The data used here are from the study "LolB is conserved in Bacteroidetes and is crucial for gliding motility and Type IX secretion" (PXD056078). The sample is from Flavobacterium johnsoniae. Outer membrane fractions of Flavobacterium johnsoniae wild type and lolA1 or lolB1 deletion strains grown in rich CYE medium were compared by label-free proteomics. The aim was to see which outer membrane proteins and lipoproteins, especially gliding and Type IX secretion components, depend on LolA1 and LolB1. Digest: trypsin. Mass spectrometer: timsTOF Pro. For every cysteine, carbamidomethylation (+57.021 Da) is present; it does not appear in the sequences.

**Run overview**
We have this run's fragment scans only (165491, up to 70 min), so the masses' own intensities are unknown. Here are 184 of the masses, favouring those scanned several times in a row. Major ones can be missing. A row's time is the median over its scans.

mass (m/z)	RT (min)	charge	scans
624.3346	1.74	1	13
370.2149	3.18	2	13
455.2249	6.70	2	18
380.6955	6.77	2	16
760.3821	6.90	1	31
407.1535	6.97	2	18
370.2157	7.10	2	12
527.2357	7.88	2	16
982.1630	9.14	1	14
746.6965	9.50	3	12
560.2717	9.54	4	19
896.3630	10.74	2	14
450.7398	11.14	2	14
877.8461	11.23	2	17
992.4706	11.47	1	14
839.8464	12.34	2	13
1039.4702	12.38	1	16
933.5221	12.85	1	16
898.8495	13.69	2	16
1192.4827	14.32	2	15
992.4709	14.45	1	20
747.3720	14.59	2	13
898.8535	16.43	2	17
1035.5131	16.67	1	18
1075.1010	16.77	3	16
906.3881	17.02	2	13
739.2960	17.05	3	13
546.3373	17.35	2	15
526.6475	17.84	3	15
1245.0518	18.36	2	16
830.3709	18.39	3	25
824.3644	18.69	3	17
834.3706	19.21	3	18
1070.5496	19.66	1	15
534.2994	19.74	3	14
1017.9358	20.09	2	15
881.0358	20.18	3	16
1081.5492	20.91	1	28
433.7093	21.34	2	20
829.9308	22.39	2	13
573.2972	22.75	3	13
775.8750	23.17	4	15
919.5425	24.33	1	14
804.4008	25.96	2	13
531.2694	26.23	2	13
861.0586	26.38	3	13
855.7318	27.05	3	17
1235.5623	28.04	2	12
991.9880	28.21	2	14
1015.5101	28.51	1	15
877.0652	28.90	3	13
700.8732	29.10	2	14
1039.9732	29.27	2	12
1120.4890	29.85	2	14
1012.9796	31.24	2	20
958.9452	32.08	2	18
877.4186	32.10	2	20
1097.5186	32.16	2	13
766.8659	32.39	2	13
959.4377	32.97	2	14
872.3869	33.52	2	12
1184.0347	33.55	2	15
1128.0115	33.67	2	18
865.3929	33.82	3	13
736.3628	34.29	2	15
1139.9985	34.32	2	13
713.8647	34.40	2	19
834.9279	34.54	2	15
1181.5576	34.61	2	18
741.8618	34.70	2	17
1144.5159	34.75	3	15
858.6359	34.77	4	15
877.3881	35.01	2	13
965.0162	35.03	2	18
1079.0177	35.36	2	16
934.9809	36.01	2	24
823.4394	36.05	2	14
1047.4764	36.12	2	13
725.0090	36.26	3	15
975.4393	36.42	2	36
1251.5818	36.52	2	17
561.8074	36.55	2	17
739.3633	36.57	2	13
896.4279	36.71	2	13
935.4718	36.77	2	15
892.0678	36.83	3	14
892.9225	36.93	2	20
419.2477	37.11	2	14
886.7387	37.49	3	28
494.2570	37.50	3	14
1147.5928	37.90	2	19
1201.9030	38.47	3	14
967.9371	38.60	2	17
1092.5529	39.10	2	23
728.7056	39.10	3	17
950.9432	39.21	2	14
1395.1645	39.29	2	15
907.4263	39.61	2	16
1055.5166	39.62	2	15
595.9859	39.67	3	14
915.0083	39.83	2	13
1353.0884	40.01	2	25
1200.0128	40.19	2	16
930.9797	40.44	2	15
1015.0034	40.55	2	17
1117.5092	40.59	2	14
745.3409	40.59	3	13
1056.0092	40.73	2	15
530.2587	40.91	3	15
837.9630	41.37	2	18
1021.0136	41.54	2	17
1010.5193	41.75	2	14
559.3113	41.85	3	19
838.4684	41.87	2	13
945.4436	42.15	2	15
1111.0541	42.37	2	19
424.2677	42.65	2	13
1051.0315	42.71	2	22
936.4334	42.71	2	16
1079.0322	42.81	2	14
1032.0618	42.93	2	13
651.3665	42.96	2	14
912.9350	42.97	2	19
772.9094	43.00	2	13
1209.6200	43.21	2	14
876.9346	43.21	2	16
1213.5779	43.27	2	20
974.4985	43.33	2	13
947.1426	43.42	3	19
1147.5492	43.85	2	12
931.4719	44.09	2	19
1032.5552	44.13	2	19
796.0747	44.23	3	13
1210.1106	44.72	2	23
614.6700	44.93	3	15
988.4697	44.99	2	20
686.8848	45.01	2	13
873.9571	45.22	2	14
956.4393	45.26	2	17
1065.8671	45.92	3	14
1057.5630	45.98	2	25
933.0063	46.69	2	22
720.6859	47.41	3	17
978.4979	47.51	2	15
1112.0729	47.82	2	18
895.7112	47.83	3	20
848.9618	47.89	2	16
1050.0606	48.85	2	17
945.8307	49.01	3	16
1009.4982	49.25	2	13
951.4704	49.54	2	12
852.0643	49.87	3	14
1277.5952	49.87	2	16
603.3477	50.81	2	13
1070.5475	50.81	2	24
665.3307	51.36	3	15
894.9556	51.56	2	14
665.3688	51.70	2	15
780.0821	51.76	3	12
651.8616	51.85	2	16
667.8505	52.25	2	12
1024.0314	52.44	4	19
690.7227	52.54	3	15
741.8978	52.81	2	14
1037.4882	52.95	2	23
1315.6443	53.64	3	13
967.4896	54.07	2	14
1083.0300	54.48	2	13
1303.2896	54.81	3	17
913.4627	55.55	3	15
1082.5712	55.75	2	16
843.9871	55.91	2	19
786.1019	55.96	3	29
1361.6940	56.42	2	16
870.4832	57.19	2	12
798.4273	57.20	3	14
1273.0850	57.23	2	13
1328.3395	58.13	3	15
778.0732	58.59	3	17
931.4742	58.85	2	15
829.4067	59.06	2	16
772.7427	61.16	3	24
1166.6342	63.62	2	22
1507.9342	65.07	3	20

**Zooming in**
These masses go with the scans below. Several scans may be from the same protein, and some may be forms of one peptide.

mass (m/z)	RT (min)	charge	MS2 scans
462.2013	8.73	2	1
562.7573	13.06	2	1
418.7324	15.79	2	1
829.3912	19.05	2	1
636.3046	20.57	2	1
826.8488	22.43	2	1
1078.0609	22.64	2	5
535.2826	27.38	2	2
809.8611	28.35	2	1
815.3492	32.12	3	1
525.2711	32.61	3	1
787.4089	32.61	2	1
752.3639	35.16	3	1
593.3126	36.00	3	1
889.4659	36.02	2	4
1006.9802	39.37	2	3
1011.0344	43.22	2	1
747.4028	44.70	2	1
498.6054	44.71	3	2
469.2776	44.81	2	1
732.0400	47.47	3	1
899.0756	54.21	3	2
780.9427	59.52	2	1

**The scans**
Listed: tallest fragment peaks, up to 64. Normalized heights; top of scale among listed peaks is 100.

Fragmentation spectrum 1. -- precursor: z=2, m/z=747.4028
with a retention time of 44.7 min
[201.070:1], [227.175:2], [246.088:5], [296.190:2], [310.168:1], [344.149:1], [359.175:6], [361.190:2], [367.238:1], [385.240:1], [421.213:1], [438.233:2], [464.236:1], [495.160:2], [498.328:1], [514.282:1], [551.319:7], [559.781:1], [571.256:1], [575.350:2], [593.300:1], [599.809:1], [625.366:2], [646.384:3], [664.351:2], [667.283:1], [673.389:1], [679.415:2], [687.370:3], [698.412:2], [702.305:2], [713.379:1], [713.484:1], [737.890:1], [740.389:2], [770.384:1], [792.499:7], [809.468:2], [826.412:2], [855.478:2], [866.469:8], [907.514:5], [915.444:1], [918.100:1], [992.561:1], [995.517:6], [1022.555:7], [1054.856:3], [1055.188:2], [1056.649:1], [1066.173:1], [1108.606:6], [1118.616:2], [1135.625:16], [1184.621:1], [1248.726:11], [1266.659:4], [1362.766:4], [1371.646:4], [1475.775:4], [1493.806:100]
Ion assignments: 438.233: y3 +QYK, 551.319: y4 +L, 679.415: y5 +K, 792.499: y6 +L, 907.514: y7 +D, 1022.555: y8 +D, 1135.625: y9 +L, 1248.726: y10 +I, 1362.766: y11 +N, 246.088: b2 +MN, 359.175: b3 +I, 702.305: b6 +LDD, 1184.621: b10, 421.213: y3-NH3, 1118.616: y9-NH3, 1493.806: precursor
Assignment: MNILDDLKLQYK
ID confidence: confident
Source protein: Membrane associated serine protease, rhomboid family (SAMN05444388_103192, A0A1M5KS54)

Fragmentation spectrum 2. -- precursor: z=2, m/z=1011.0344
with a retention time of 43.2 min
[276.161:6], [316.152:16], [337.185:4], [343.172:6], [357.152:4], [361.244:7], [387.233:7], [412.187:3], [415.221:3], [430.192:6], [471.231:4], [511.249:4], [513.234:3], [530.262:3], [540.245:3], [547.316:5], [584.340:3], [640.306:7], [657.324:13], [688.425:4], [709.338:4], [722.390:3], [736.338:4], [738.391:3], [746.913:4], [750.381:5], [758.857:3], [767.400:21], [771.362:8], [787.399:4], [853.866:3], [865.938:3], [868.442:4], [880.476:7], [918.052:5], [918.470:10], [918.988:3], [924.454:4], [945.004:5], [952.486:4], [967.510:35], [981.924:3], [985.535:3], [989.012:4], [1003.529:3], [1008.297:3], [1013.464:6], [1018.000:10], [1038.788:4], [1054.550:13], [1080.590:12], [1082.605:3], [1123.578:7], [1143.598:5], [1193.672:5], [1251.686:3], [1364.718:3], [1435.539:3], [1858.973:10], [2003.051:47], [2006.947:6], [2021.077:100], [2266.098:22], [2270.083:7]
Ion assignments: 361.244: y3 +ITK, 767.400: y6 +DYQ, 880.476: y7 +I, 967.510: y8 +S, 1080.590: y9 +I, 1193.672: y10 +L, 1364.718: y12 +NG, 746.913: y13^2 +Q, 316.152: b3 +SVE, 415.221: b4 +V, 657.324: b6 +NQ, 771.362: b7 +N, 1054.550: b10 +GLI, 750.381: y6-NH3, 738.391: y13-NH3^2, 511.249: b5-H2O, 640.306: b6-NH3, 924.454: b9-NH3, 1123.578: b11-H2O, 357.152: internal NQN
Assignment: SVEVNQNGLISIDYQITK
ID confidence: confident
Source protein: Hypothetical lipoprotein (Fjoh_4302, A5FBV5)

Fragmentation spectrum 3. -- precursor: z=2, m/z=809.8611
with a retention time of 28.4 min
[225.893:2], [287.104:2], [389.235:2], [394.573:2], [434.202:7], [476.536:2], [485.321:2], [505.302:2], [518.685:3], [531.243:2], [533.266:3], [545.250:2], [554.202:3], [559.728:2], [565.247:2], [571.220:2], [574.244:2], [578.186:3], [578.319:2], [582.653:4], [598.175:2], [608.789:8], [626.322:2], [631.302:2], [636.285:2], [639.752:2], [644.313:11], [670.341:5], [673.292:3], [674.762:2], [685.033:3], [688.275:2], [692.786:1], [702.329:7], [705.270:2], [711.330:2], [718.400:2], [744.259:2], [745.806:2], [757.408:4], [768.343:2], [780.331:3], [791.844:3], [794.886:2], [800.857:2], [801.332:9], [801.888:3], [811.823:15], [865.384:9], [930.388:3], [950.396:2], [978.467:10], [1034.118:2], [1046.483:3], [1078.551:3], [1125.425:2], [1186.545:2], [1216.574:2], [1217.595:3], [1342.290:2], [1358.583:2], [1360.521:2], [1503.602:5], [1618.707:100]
Ion assignments: 434.202: y4, 533.266: y5 +V, 1046.483: y9, 1216.574: y11 +GL, 608.789: y11^2, 688.275: b7, 800.857: precursor-H2O^2, 801.332: precursor-NH3^2, 1618.707: precursor
Assignment: DTGEGLDNFHVGDSR
ID confidence: probable
Source protein: DUF4861 domain-containing protein (Fjoh_4187, A5FC67)

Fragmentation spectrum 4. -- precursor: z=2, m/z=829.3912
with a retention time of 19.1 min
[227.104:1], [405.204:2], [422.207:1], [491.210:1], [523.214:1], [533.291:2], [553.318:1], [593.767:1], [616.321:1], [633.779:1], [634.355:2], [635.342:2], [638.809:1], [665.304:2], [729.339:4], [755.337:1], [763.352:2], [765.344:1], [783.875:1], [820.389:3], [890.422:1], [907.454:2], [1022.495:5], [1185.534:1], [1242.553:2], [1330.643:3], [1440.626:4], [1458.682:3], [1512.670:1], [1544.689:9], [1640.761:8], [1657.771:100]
Ion assignments: 405.204: y3 +EEK, 533.291: y4 +K, 907.454: y7 +CLT, 1022.495: y8 +D, 1185.534: y9 +Y, 1242.553: y10 +G, 665.304: y11^2 +S, 729.339: y12^2 +Q, 1544.689: y13 +S, 616.321: y5-H2O, 890.422: y7-NH3, 1440.626: y12-NH3, 820.389: precursor-H2O^2, 1657.771: precursor
Assignment: ISQSGYDCLTKEEK
ID confidence: confident
Source protein: Membrane associated serine protease, rhomboid family (SAMN05444388_103192, A0A1M5KS54)

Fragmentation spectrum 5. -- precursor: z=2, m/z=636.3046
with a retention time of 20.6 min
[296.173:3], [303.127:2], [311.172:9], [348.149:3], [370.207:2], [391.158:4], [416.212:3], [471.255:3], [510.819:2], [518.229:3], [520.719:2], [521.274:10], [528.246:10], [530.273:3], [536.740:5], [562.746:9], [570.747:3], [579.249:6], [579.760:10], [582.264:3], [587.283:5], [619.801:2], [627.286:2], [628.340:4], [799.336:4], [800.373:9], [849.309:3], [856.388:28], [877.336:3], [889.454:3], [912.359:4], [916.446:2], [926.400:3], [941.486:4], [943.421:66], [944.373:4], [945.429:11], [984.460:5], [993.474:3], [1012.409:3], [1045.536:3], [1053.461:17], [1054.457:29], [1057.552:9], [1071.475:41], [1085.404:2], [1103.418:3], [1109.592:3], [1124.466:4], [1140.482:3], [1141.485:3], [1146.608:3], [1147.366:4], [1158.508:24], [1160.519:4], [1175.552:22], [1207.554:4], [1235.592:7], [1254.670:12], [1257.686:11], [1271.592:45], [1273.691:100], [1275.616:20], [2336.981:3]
Compared with scan 4, this peptide measures about 386.17 Da lighter. Moved by the same mass: that scan's y7 to 521.274 (y4 here), y10 to 856.388 (y7 here), y13 to 1158.508 (y10 here).
Ion assignments: 521.274: y4, 856.388: y7 +GYD, 943.421: y8 +S, 1071.475: y9 +Q, 1158.508: y10 +S, 579.760: y10^2, 416.212: b4, 926.400: y8-NH3, 1053.461: y9-H2O, 1054.457: y9-NH3, 1140.482: y10-H2O, 1141.485: y10-NH3, 570.747: y10-H2O^2, 311.172: b3-H2O, 627.286: precursor-H2O^2, 1271.592: precursor, 303.127: internal SQS
Assignment: ISQSGYDCLTK
ID confidence: probable
Source protein: Membrane associated serine protease, rhomboid family (SAMN05444388_103192, A0A1M5KS54)

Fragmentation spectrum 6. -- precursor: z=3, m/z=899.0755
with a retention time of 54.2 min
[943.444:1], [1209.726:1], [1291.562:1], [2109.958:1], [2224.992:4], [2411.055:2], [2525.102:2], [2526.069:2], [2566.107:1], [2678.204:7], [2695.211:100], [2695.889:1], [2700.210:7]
Ion assignments: no assignments
Assignment: no confident match

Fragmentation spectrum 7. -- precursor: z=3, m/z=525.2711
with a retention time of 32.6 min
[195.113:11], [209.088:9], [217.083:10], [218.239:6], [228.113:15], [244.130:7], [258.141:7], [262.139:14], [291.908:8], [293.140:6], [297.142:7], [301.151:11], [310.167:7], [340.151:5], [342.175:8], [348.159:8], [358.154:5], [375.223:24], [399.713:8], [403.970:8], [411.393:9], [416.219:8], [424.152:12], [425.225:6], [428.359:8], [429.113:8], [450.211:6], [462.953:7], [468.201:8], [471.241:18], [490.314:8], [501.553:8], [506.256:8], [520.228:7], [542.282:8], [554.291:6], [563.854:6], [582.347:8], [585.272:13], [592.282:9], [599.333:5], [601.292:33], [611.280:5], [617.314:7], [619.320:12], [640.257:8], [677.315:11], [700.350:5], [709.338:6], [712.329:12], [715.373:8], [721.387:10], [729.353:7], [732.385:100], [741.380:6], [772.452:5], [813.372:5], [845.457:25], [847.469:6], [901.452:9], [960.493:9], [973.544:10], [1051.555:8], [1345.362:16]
Ion assignments: 262.139: y2 +DK, 375.223: y3 +L, 732.385: y6 +DEI, 845.457: y7 +I, 244.130: b2 +DK, 601.292: b5 +TQQ, 301.151: b5^2, 729.353: b6 +Q, 599.333: y5-H2O, 542.282: y9-H2O^2, 721.387: y12-NH3^2, 228.113: b4-H2O^2, 712.329: b6-NH3, 471.241: internal IDEI
Assignment: DKTQQQIDEILDK
ID confidence: confident
Source protein: Membrane associated serine protease, rhomboid family (SAMN05444388_103192, A0A1M5KS54)

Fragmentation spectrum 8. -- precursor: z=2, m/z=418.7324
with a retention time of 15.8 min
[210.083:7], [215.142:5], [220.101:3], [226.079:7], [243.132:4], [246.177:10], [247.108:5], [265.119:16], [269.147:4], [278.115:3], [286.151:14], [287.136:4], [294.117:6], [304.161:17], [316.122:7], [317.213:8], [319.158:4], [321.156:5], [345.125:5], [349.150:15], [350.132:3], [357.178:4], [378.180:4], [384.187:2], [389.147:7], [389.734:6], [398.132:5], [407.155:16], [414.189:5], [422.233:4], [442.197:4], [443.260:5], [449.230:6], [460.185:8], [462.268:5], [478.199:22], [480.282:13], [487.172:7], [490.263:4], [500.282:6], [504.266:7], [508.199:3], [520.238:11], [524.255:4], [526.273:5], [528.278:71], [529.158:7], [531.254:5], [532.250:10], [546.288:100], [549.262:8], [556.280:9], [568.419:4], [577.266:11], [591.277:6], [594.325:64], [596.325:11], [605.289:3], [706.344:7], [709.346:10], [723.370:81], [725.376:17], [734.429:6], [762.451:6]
Ion assignments: 246.177: y2 +VK, 317.213: y3 +A, 480.282: y4 +Y, 594.325: y5 +N, 723.370: y6 +E, 243.132: b2 +LE, 357.178: b3 +N, 520.238: b4 +Y, 591.277: b5 +A, 462.268: y4-H2O, 706.344: y6-NH3, 215.142: a2, 349.150: internal NYA, 389.147: internal ENY-H2O, 407.155: internal ENY
Assignment: LENYAVK
ID confidence: confident
Source protein: DUF4861 domain-containing protein (Fjoh_4187, A5FC67)

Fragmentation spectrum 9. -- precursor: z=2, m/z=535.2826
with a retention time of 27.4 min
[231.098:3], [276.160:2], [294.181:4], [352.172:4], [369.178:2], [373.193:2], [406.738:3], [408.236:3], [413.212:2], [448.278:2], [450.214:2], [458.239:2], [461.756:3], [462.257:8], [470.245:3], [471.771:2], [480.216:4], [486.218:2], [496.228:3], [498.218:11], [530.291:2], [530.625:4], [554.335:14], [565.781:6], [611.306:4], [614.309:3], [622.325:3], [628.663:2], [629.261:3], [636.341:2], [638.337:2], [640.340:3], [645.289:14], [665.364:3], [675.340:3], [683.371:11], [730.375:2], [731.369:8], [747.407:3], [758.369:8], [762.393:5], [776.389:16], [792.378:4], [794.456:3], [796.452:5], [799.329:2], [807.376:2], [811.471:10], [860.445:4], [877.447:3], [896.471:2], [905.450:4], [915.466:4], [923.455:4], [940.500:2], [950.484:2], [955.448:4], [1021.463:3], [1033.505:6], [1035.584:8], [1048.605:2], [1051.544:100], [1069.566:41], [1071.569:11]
Ion assignments: 294.181: y2 +FK, 554.335: y4 +FL, 683.371: y5 +E, 811.471: y6 +K, 940.500: y7 +E, 776.389: b6, 923.455: b7 +F, 665.364: y5-H2O, 794.456: y6-NH3, 461.756: y7-H2O^2, 369.178: b3-H2O, 498.218: b4-H2O, 645.289: b5-H2O, 758.369: b6-H2O, 905.450: b7-H2O, 231.098: a2
Assignment: EEKEFLFK
ID confidence: confident
Source protein: Membrane associated serine protease, rhomboid family (SAMN05444388_103192, A0A1M5KS54)

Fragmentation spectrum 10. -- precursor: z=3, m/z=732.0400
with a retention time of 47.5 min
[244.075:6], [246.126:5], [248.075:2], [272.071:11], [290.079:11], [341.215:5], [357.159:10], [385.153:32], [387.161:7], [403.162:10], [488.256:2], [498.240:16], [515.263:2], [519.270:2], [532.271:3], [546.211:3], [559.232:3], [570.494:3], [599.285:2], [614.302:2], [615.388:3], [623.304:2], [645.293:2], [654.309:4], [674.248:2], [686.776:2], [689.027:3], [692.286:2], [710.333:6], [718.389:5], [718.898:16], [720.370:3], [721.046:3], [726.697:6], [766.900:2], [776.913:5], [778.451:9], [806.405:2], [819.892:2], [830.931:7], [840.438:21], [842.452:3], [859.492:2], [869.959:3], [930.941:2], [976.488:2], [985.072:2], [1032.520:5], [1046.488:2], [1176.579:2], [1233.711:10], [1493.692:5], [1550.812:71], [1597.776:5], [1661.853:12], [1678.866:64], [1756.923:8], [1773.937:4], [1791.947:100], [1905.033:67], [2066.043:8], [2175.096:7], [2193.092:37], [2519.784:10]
Ion assignments: 615.388: y5, 778.451: y6 +Y, 1233.711: y10, 718.389: y12^2 +SD, 1550.812: y13 +D, 1678.866: y14 +Q, 1791.947: y15 +L, 1905.033: y16 +I, 689.027: y17^3 +C, 290.079: b2 +EC, 403.162: b3 +I, 766.900: y13-H2O^2, 1661.853: y14-NH3, 830.931: y14-H2O^2, 1773.937: y15-H2O, 272.071: b2-H2O, 385.153: b3-H2O, 498.240: b4-H2O, 515.263: internal CILQ
Assignment: ECILQDSDLDKVYQNIIK
ID confidence: probable
Source protein: Hypothetical lipoprotein (Fjoh_4302, A5FBV5)

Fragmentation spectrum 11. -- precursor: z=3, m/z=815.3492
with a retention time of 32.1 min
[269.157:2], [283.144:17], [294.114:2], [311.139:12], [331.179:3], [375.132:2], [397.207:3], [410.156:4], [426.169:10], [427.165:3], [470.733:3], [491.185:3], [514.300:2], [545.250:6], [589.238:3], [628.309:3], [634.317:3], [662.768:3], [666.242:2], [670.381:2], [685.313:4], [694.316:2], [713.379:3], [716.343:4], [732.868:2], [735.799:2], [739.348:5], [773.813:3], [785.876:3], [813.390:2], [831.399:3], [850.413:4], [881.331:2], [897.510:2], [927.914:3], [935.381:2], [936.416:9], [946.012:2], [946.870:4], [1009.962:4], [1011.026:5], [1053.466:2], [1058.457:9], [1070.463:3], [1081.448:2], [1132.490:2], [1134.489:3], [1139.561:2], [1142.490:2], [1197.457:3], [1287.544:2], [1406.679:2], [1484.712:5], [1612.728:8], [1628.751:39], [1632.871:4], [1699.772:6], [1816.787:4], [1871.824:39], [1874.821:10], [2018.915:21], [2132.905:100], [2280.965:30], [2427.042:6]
Ion assignments: 739.348: y6, 1053.466: y9 +DQA, 1612.728: y15, 1699.772: y16 +S, 1871.824: y18 +GD, 936.416: y18^2, 2018.915: y19 +F, 1009.962: y19^2, 2280.965: y21 +FD, 311.139: b2 +YF, 426.169: b3 +D, 927.914: y18-NH3^2, 1058.457: y20-H2O^2, 1132.490: y21-NH3^2, 283.144: a2
Assignment: YFDFGDSESGSKADQAMYNSPK
ID confidence: probable
Source protein: GldJ (gldJ, Q8KRM8)

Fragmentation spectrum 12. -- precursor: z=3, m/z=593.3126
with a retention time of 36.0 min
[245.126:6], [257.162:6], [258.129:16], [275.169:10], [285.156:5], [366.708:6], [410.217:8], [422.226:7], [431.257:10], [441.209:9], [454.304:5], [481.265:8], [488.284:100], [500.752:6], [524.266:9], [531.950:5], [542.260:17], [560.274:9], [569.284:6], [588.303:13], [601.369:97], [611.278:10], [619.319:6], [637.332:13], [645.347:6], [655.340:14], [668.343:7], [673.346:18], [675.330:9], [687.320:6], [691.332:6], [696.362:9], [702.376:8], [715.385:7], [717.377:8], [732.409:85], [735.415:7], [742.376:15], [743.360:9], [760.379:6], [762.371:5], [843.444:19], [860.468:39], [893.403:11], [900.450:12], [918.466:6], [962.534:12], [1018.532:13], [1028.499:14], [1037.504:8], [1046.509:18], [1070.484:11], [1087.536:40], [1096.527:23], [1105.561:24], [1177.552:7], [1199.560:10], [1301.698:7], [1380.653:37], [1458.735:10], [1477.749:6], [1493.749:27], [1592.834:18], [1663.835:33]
Ion assignments: 275.169: y2 +QK, 431.257: y4 +GV, 488.284: y5 +G, 601.369: y6 +L, 732.409: y7 +M, 366.708: y7^2, 860.468: y8 +Q, 481.265: y9^2 +T, 1018.532: y10 +G, 1105.561: y11 +S, 1493.749: y15, 285.156: b4, 560.274: b7 +SST, 673.346: b8 +I, 760.379: b9 +S, 918.466: b11 +GT, 1046.509: b12 +Q, 1177.552: b13 +M, 257.162: y2-H2O, 715.385: y7-NH3, 843.444: y8-NH3, 422.226: y8-NH3^2, 1087.536: y11-H2O, 1301.698: y13-H2O, 441.209: b6-H2O, 542.260: b7-H2O, 655.340: b8-H2O, 742.376: b9-H2O, 900.450: b11-H2O, 1028.499: b12-H2O
Assignment: GGGLSSTISGTQMLGGVQK
ID confidence: confident
Source protein: Protein-export membrane protein SecG (SAMN05444388_10151, A0A1M5FQF8)

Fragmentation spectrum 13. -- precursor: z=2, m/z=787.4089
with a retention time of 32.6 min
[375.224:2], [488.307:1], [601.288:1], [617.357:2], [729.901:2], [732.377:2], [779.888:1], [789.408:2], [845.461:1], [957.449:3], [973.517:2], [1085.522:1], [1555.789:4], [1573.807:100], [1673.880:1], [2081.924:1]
The same neutral mass as scan 7, in a different charge state and at about the same time. Shared peaks include that scan's b5, y3, y6 and y7.
Ion assignments: 375.224: y3 +LDK, 488.307: y4 +I, 617.357: y5 +E, 732.377: y6 +D, 845.461: y7 +I, 973.517: y8 +Q, 729.901: y12^2, 601.288: b5, 957.449: b8 +QID, 1573.807: precursor
Assignment: DKTQQQIDEILDK
ID confidence: probable
Source protein: Membrane associated serine protease, rhomboid family (SAMN05444388_103192, A0A1M5KS54)

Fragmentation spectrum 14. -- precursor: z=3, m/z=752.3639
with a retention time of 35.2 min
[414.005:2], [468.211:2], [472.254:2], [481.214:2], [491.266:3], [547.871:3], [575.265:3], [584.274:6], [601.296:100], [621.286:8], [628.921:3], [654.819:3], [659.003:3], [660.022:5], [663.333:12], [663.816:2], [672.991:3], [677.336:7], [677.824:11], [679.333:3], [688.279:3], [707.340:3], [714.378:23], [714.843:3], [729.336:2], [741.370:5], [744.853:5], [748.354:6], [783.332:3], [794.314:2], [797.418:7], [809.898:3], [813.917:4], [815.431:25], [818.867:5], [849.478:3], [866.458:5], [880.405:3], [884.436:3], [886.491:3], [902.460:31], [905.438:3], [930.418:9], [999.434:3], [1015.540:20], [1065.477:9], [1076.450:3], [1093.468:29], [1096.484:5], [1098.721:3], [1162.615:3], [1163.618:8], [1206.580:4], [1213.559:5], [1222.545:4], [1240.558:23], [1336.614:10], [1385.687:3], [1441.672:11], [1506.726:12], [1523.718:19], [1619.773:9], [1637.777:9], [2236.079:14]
Ion assignments: 601.296: y5, 714.378: y6 +I, 815.431: y7 +T, 902.460: y8 +S, 1015.540: y9 +L, 1162.615: y10 +F, 663.333: y11^2 +Y, 729.336: b6, 930.418: b8 +SN, 1093.468: b9 +Y, 1240.558: b10 +F, 584.274: y5-NH3, 797.418: y7-H2O, 884.436: y8-H2O, 654.819: y11-NH3^2, 1076.450: b9-NH3, 1222.545: b10-H2O, 1336.614: b11-NH3, 1523.718: b13-H2O, 1637.777: b14-NH3
Assignment: NKEVEESNYFLSTIPNENK
ID confidence: probable
Source protein: Hypothetical lipoprotein (Fjoh_4302, A5FBV5)

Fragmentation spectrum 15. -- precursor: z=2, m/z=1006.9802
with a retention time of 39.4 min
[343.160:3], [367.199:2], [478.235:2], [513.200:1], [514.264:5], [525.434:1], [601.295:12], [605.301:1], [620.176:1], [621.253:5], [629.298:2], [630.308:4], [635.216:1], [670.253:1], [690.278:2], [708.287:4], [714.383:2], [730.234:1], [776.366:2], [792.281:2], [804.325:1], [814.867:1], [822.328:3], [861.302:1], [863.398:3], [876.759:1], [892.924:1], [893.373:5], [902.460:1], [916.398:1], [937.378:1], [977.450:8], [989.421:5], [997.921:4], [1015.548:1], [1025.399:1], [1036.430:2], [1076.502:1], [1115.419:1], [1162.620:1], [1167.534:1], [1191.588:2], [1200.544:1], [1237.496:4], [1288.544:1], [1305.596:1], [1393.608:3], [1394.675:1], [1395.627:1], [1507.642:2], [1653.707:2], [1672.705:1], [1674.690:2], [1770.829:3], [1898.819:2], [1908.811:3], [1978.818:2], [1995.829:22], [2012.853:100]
Against scan 14, this peptide measures about 242.12 Da lighter. Shared peaks include that scan's y5, y6, y8, y9 and y10.
Ion assignments: 601.295: y5, 714.383: y6 +I, 902.460: y8 +ST, 1015.548: y9 +L, 1162.620: y10 +F, 892.924: y15^2, 1395.627: b12-NH3
Assignment: EVEESNYFLSTIPNENK
ID confidence: probable
Source protein: Hypothetical lipoprotein (Fjoh_4302, A5FBV5)

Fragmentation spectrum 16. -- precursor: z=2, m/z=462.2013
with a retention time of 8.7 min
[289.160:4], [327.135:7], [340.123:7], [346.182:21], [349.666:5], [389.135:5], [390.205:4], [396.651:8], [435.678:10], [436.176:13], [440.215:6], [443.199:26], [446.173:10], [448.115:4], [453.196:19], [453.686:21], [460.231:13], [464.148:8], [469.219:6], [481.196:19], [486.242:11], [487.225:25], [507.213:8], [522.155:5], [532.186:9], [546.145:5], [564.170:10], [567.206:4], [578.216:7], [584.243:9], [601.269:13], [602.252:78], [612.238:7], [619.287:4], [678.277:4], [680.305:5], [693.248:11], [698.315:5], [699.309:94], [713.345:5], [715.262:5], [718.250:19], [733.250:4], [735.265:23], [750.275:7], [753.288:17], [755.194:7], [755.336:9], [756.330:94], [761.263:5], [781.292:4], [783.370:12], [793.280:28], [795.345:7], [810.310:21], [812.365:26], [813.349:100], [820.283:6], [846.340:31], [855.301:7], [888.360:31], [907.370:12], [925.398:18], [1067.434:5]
Ion assignments: no assignments
Assignment: no reliable match

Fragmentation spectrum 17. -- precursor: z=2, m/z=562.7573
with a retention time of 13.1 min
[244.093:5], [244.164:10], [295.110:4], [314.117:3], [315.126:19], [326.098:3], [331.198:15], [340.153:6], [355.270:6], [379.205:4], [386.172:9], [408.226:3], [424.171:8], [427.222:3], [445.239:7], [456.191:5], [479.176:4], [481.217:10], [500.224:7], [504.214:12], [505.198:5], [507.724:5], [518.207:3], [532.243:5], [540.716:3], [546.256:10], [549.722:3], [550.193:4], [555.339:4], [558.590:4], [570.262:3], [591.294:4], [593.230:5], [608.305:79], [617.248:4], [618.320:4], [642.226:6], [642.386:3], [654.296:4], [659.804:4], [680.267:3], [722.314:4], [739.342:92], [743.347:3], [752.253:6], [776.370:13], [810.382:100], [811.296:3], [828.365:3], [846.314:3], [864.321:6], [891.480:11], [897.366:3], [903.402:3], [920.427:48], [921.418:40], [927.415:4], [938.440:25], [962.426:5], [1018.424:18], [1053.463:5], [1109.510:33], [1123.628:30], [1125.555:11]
Ion assignments: 244.164: y2 +PK, 331.198: y3 +S, 445.239: y4 +N, 608.305: y5 +Y, 739.342: y6 +M, 810.382: y7 +A, 938.440: y8 +Q, 1053.463: y9 +D, 315.126: b3 +ADQ, 386.172: b4 +A, 680.267: b6 +MY, 427.222: y4-H2O, 722.314: y6-NH3, 920.427: y8-H2O, 921.418: y8-NH3, 864.321: b8-NH3, 244.093: internal DQ, 295.110: internal MY
Assignment: ADQAMYNSPK
ID confidence: confident
Source protein: GldJ (gldJ, Q8KRM8)

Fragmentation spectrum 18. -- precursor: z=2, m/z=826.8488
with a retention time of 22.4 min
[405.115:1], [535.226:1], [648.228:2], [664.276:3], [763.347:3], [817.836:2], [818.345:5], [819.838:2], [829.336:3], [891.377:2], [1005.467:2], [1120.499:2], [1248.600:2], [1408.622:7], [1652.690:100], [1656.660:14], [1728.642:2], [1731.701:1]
Ion assignments: 535.226: y5, 664.276: y6 +E, 763.347: y7 +V, 1005.467: y9 +IE, 1120.499: y10 +D, 1248.600: y11 +K, 1408.622: y12 +C, 405.115: b3 +EDC, 648.228: b5 +KD, 817.836: precursor-H2O^2, 818.345: precursor-NH3^2, 1652.690: precursor
Assignment: EDCKDIEVEMGDGR
ID confidence: confident
Source protein: Hypothetical lipoprotein (Fjoh_4302, A5FBV5)

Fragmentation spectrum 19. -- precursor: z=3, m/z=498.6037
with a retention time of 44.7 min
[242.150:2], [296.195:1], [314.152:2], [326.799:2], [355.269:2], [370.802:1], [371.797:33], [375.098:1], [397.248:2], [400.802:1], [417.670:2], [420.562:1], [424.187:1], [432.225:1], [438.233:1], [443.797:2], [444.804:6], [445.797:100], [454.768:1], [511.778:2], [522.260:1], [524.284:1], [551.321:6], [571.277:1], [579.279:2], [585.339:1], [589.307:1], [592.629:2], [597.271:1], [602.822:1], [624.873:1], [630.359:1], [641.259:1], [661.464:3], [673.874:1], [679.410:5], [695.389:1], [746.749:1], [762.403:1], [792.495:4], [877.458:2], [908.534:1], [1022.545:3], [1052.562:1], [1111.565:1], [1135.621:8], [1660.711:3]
The same neutral mass as scan 1, in a different charge state and at about the same time. Recurring here: that scan's y3, y4, y5, y6, y8 and y9.
Ion assignments: 438.233: y3 +QYK, 551.321: y4 +L, 679.410: y5 +K, 792.495: y6 +L, 1022.545: y8 +DD, 511.778: y8^2, 1135.621: y9 +L
Assignment: MNILDDLKLQYK
ID confidence: probable
Source protein: Membrane associated serine protease, rhomboid family (SAMN05444388_103192, A0A1M5KS54)

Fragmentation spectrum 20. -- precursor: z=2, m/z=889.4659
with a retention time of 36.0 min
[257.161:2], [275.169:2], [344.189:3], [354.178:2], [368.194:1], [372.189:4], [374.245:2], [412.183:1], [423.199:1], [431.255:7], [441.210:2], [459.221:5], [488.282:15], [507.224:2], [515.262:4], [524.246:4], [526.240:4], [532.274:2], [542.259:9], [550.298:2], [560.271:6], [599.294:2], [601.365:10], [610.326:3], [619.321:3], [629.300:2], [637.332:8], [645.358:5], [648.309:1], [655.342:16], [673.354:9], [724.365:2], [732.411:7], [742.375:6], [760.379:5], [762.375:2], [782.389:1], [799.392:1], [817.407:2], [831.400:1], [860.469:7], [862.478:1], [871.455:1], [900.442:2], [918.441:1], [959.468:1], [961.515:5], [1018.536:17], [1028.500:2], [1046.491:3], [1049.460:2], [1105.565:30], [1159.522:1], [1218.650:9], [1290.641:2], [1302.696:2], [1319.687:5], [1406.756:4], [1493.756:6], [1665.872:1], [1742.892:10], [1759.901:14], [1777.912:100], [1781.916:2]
Same neutral mass as scan 12, at another charge and at about the same time. Shared peaks include scan 12's y4, y5, y6, y7, y8, y10, y11 and y15.
Ion assignments: 275.169: y2 +QK, 374.245: y3 +V, 431.255: y4 +G, 488.282: y5 +G, 601.365: y6 +L, 732.411: y7 +M, 860.469: y8 +Q, 961.515: y9 +T, 1018.536: y10 +G, 1105.565: y11 +S, 1218.650: y12 +I, 1319.687: y13 +T, 1406.756: y14 +S, 1493.756: y15 +S, 372.189: b5, 459.221: b6 +S, 560.271: b7 +T, 673.354: b8 +I, 760.379: b9 +S, 817.407: b10 +G, 918.441: b11 +T, 1046.491: b12 +Q, 1290.641: b14 +ML, 257.161: y2-H2O, 1302.696: y13-NH3, 354.178: b5-H2O, 441.210: b6-H2O, 542.259: b7-H2O, 655.342: b8-H2O, 742.375: b9-H2O, 799.392: b10-H2O, 900.442: b11-H2O, 1028.500: b12-H2O, 1159.522: b13-H2O, 532.274: a7, 645.358: a8, 1777.912: precursor
Assignment: GGGLSSTISGTQMLGGVQK
ID confidence: confident
Source protein: Protein-export membrane protein SecG (SAMN05444388_10151, A0A1M5FQF8)

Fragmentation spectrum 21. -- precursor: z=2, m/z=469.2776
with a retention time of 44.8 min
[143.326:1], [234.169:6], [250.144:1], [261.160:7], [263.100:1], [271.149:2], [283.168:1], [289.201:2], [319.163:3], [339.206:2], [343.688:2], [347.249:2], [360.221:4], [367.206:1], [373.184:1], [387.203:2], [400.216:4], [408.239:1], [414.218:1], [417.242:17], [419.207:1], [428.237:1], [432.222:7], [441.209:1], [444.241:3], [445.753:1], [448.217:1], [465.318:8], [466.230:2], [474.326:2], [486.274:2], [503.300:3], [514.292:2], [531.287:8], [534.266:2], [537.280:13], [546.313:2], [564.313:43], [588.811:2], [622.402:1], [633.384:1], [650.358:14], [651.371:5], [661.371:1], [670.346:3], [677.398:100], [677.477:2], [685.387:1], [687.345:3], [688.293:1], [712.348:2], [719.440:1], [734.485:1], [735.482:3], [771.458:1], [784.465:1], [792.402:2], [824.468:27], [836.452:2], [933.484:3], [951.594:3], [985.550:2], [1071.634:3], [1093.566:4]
Ion assignments: 360.221: y3 +NVK, 417.242: y4 +G, 564.313: y5 +F, 677.398: y6 +L, 339.206: y6^2, 824.468: y7 +F, 261.160: b2 +LF, 400.216: y4-NH3, 503.300: b4-H2O, 432.222: internal LFGN
Assignment: LFLFGNVK
ID confidence: confident
Source protein: Membrane associated serine protease, rhomboid family (SAMN05444388_103192, A0A1M5KS54)

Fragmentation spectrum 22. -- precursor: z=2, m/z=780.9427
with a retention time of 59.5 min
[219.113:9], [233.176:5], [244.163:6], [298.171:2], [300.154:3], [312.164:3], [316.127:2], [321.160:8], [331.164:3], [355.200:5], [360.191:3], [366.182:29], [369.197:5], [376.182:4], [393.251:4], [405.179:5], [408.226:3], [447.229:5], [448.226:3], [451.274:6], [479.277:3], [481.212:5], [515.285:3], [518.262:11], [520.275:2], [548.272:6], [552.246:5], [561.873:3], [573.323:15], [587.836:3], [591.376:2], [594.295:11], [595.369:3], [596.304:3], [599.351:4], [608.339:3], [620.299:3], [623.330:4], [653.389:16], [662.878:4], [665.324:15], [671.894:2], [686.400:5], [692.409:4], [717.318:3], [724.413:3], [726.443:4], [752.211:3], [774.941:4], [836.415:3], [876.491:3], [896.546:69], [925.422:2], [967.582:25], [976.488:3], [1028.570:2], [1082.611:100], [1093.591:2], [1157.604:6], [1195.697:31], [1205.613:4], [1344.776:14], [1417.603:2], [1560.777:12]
Ion assignments: no assignments
Assignment: unassigned

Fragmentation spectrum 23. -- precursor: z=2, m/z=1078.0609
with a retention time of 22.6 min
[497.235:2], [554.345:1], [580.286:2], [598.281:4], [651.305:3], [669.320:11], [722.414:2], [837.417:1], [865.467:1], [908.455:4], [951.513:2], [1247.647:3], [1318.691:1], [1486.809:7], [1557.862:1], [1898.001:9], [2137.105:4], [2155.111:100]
Ion assignments: 722.414: y8, 951.513: y10 +QT, 1318.691: y14, 1486.809: y16 +PA, 1557.862: y17 +A, 865.467: y19^2 +AT, 1898.001: y21 +PA, 497.235: b6, 598.281: b7 +T, 669.320: b8 +A, 837.417: b10 +PA, 908.455: b11 +A, 651.305: b8-H2O, 2155.111: precursor
Assignment: GEAPAATAPAAPAQQTPAPAAPAK
ID confidence: probable
Source protein: Protein-export membrane protein SecG (SAMN05444388_10151, A0A1M5FQF8)

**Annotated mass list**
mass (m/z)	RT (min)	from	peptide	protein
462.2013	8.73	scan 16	unknown	-
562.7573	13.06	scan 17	ADQAMYNSPK	gldJ
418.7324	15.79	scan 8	LENYAVK	DUF4861 domain-containing protein (A5FC67)
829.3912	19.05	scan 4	ISQSGYDCLTKEEK	Membrane associated serine protease, rhomboid family (A0A1M5KS54)
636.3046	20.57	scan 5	ISQSGYDCLTK	Membrane associated serine protease, rhomboid family (A0A1M5KS54)
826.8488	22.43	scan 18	EDCKDIEVEMGDGR	Hypothetical lipoprotein (A5FBV5)
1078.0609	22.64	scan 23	GEAPAATAPAAPAQQTPAPAAPAK	Protein-export membrane protein SecG (A0A1M5FQF8)
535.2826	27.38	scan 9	EEKEFLFK	Membrane associated serine protease, rhomboid family (A0A1M5KS54)
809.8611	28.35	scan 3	DTGEGLDNFHVGDSR	DUF4861 domain-containing protein (A5FC67)
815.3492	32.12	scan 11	YFDFGDSESGSKADQAMYNSPK	gldJ
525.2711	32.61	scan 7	DKTQQQIDEILDK	Membrane associated serine protease, rhomboid family (A0A1M5KS54)
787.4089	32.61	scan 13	DKTQQQIDEILDK	Membrane associated serine protease, rhomboid family (A0A1M5KS54)
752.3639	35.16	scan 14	NKEVEESNYFLSTIPNENK	Hypothetical lipoprotein (A5FBV5)
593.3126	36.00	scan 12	GGGLSSTISGTQMLGGVQK	Protein-export membrane protein SecG (A0A1M5FQF8)
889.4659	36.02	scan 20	GGGLSSTISGTQMLGGVQK	Protein-export membrane protein SecG (A0A1M5FQF8)
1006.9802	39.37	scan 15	EVEESNYFLSTIPNENK	Hypothetical lipoprotein (A5FBV5)
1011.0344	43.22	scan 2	SVEVNQNGLISIDYQITK	Hypothetical lipoprotein (A5FBV5)
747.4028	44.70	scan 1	MNILDDLKLQYK	Membrane associated serine protease, rhomboid family (A0A1M5KS54)
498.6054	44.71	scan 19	MNILDDLKLQYK	Membrane associated serine protease, rhomboid family (A0A1M5KS54)
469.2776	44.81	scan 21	LFLFGNVK	Membrane associated serine protease, rhomboid family (A0A1M5KS54)
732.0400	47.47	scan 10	ECILQDSDLDKVYQNIIK	Hypothetical lipoprotein (A5FBV5)
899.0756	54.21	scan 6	unknown	-
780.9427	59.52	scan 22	unknown	-

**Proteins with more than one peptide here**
- Scans 1, 4, 5, 7, 9, 13, 19 and 21: 6 peptides of Membrane associated serine protease, rhomboid family (SAMN05444388_103192, A0A1M5KS54). These scans cover residues 1-12, 154-161 and 253-284 of its 287 residues.
- Scans 2, 10, 14, 15 and 18: 5 peptides of Hypothetical lipoprotein (Fjoh_4302, A5FBV5). These scans cover residues 51-119 of its 153 residues.
- Scans 3 and 8: 2 peptides of DUF4861 domain-containing protein (Fjoh_4187, A5FC67). These scans cover residues 54-60 and 188-202 of its 389 residues.
- Scans 11 and 17: 2 peptides of GldJ (gldJ, Q8KRM8). These scans cover residues 458-479 of its 561 residues.
- Scans 12, 20 and 23: 2 peptides of Protein-export membrane protein SecG (SAMN05444388_10151, A0A1M5FQF8). These scans cover residues 29-47 and 89-112 of its 112 residues.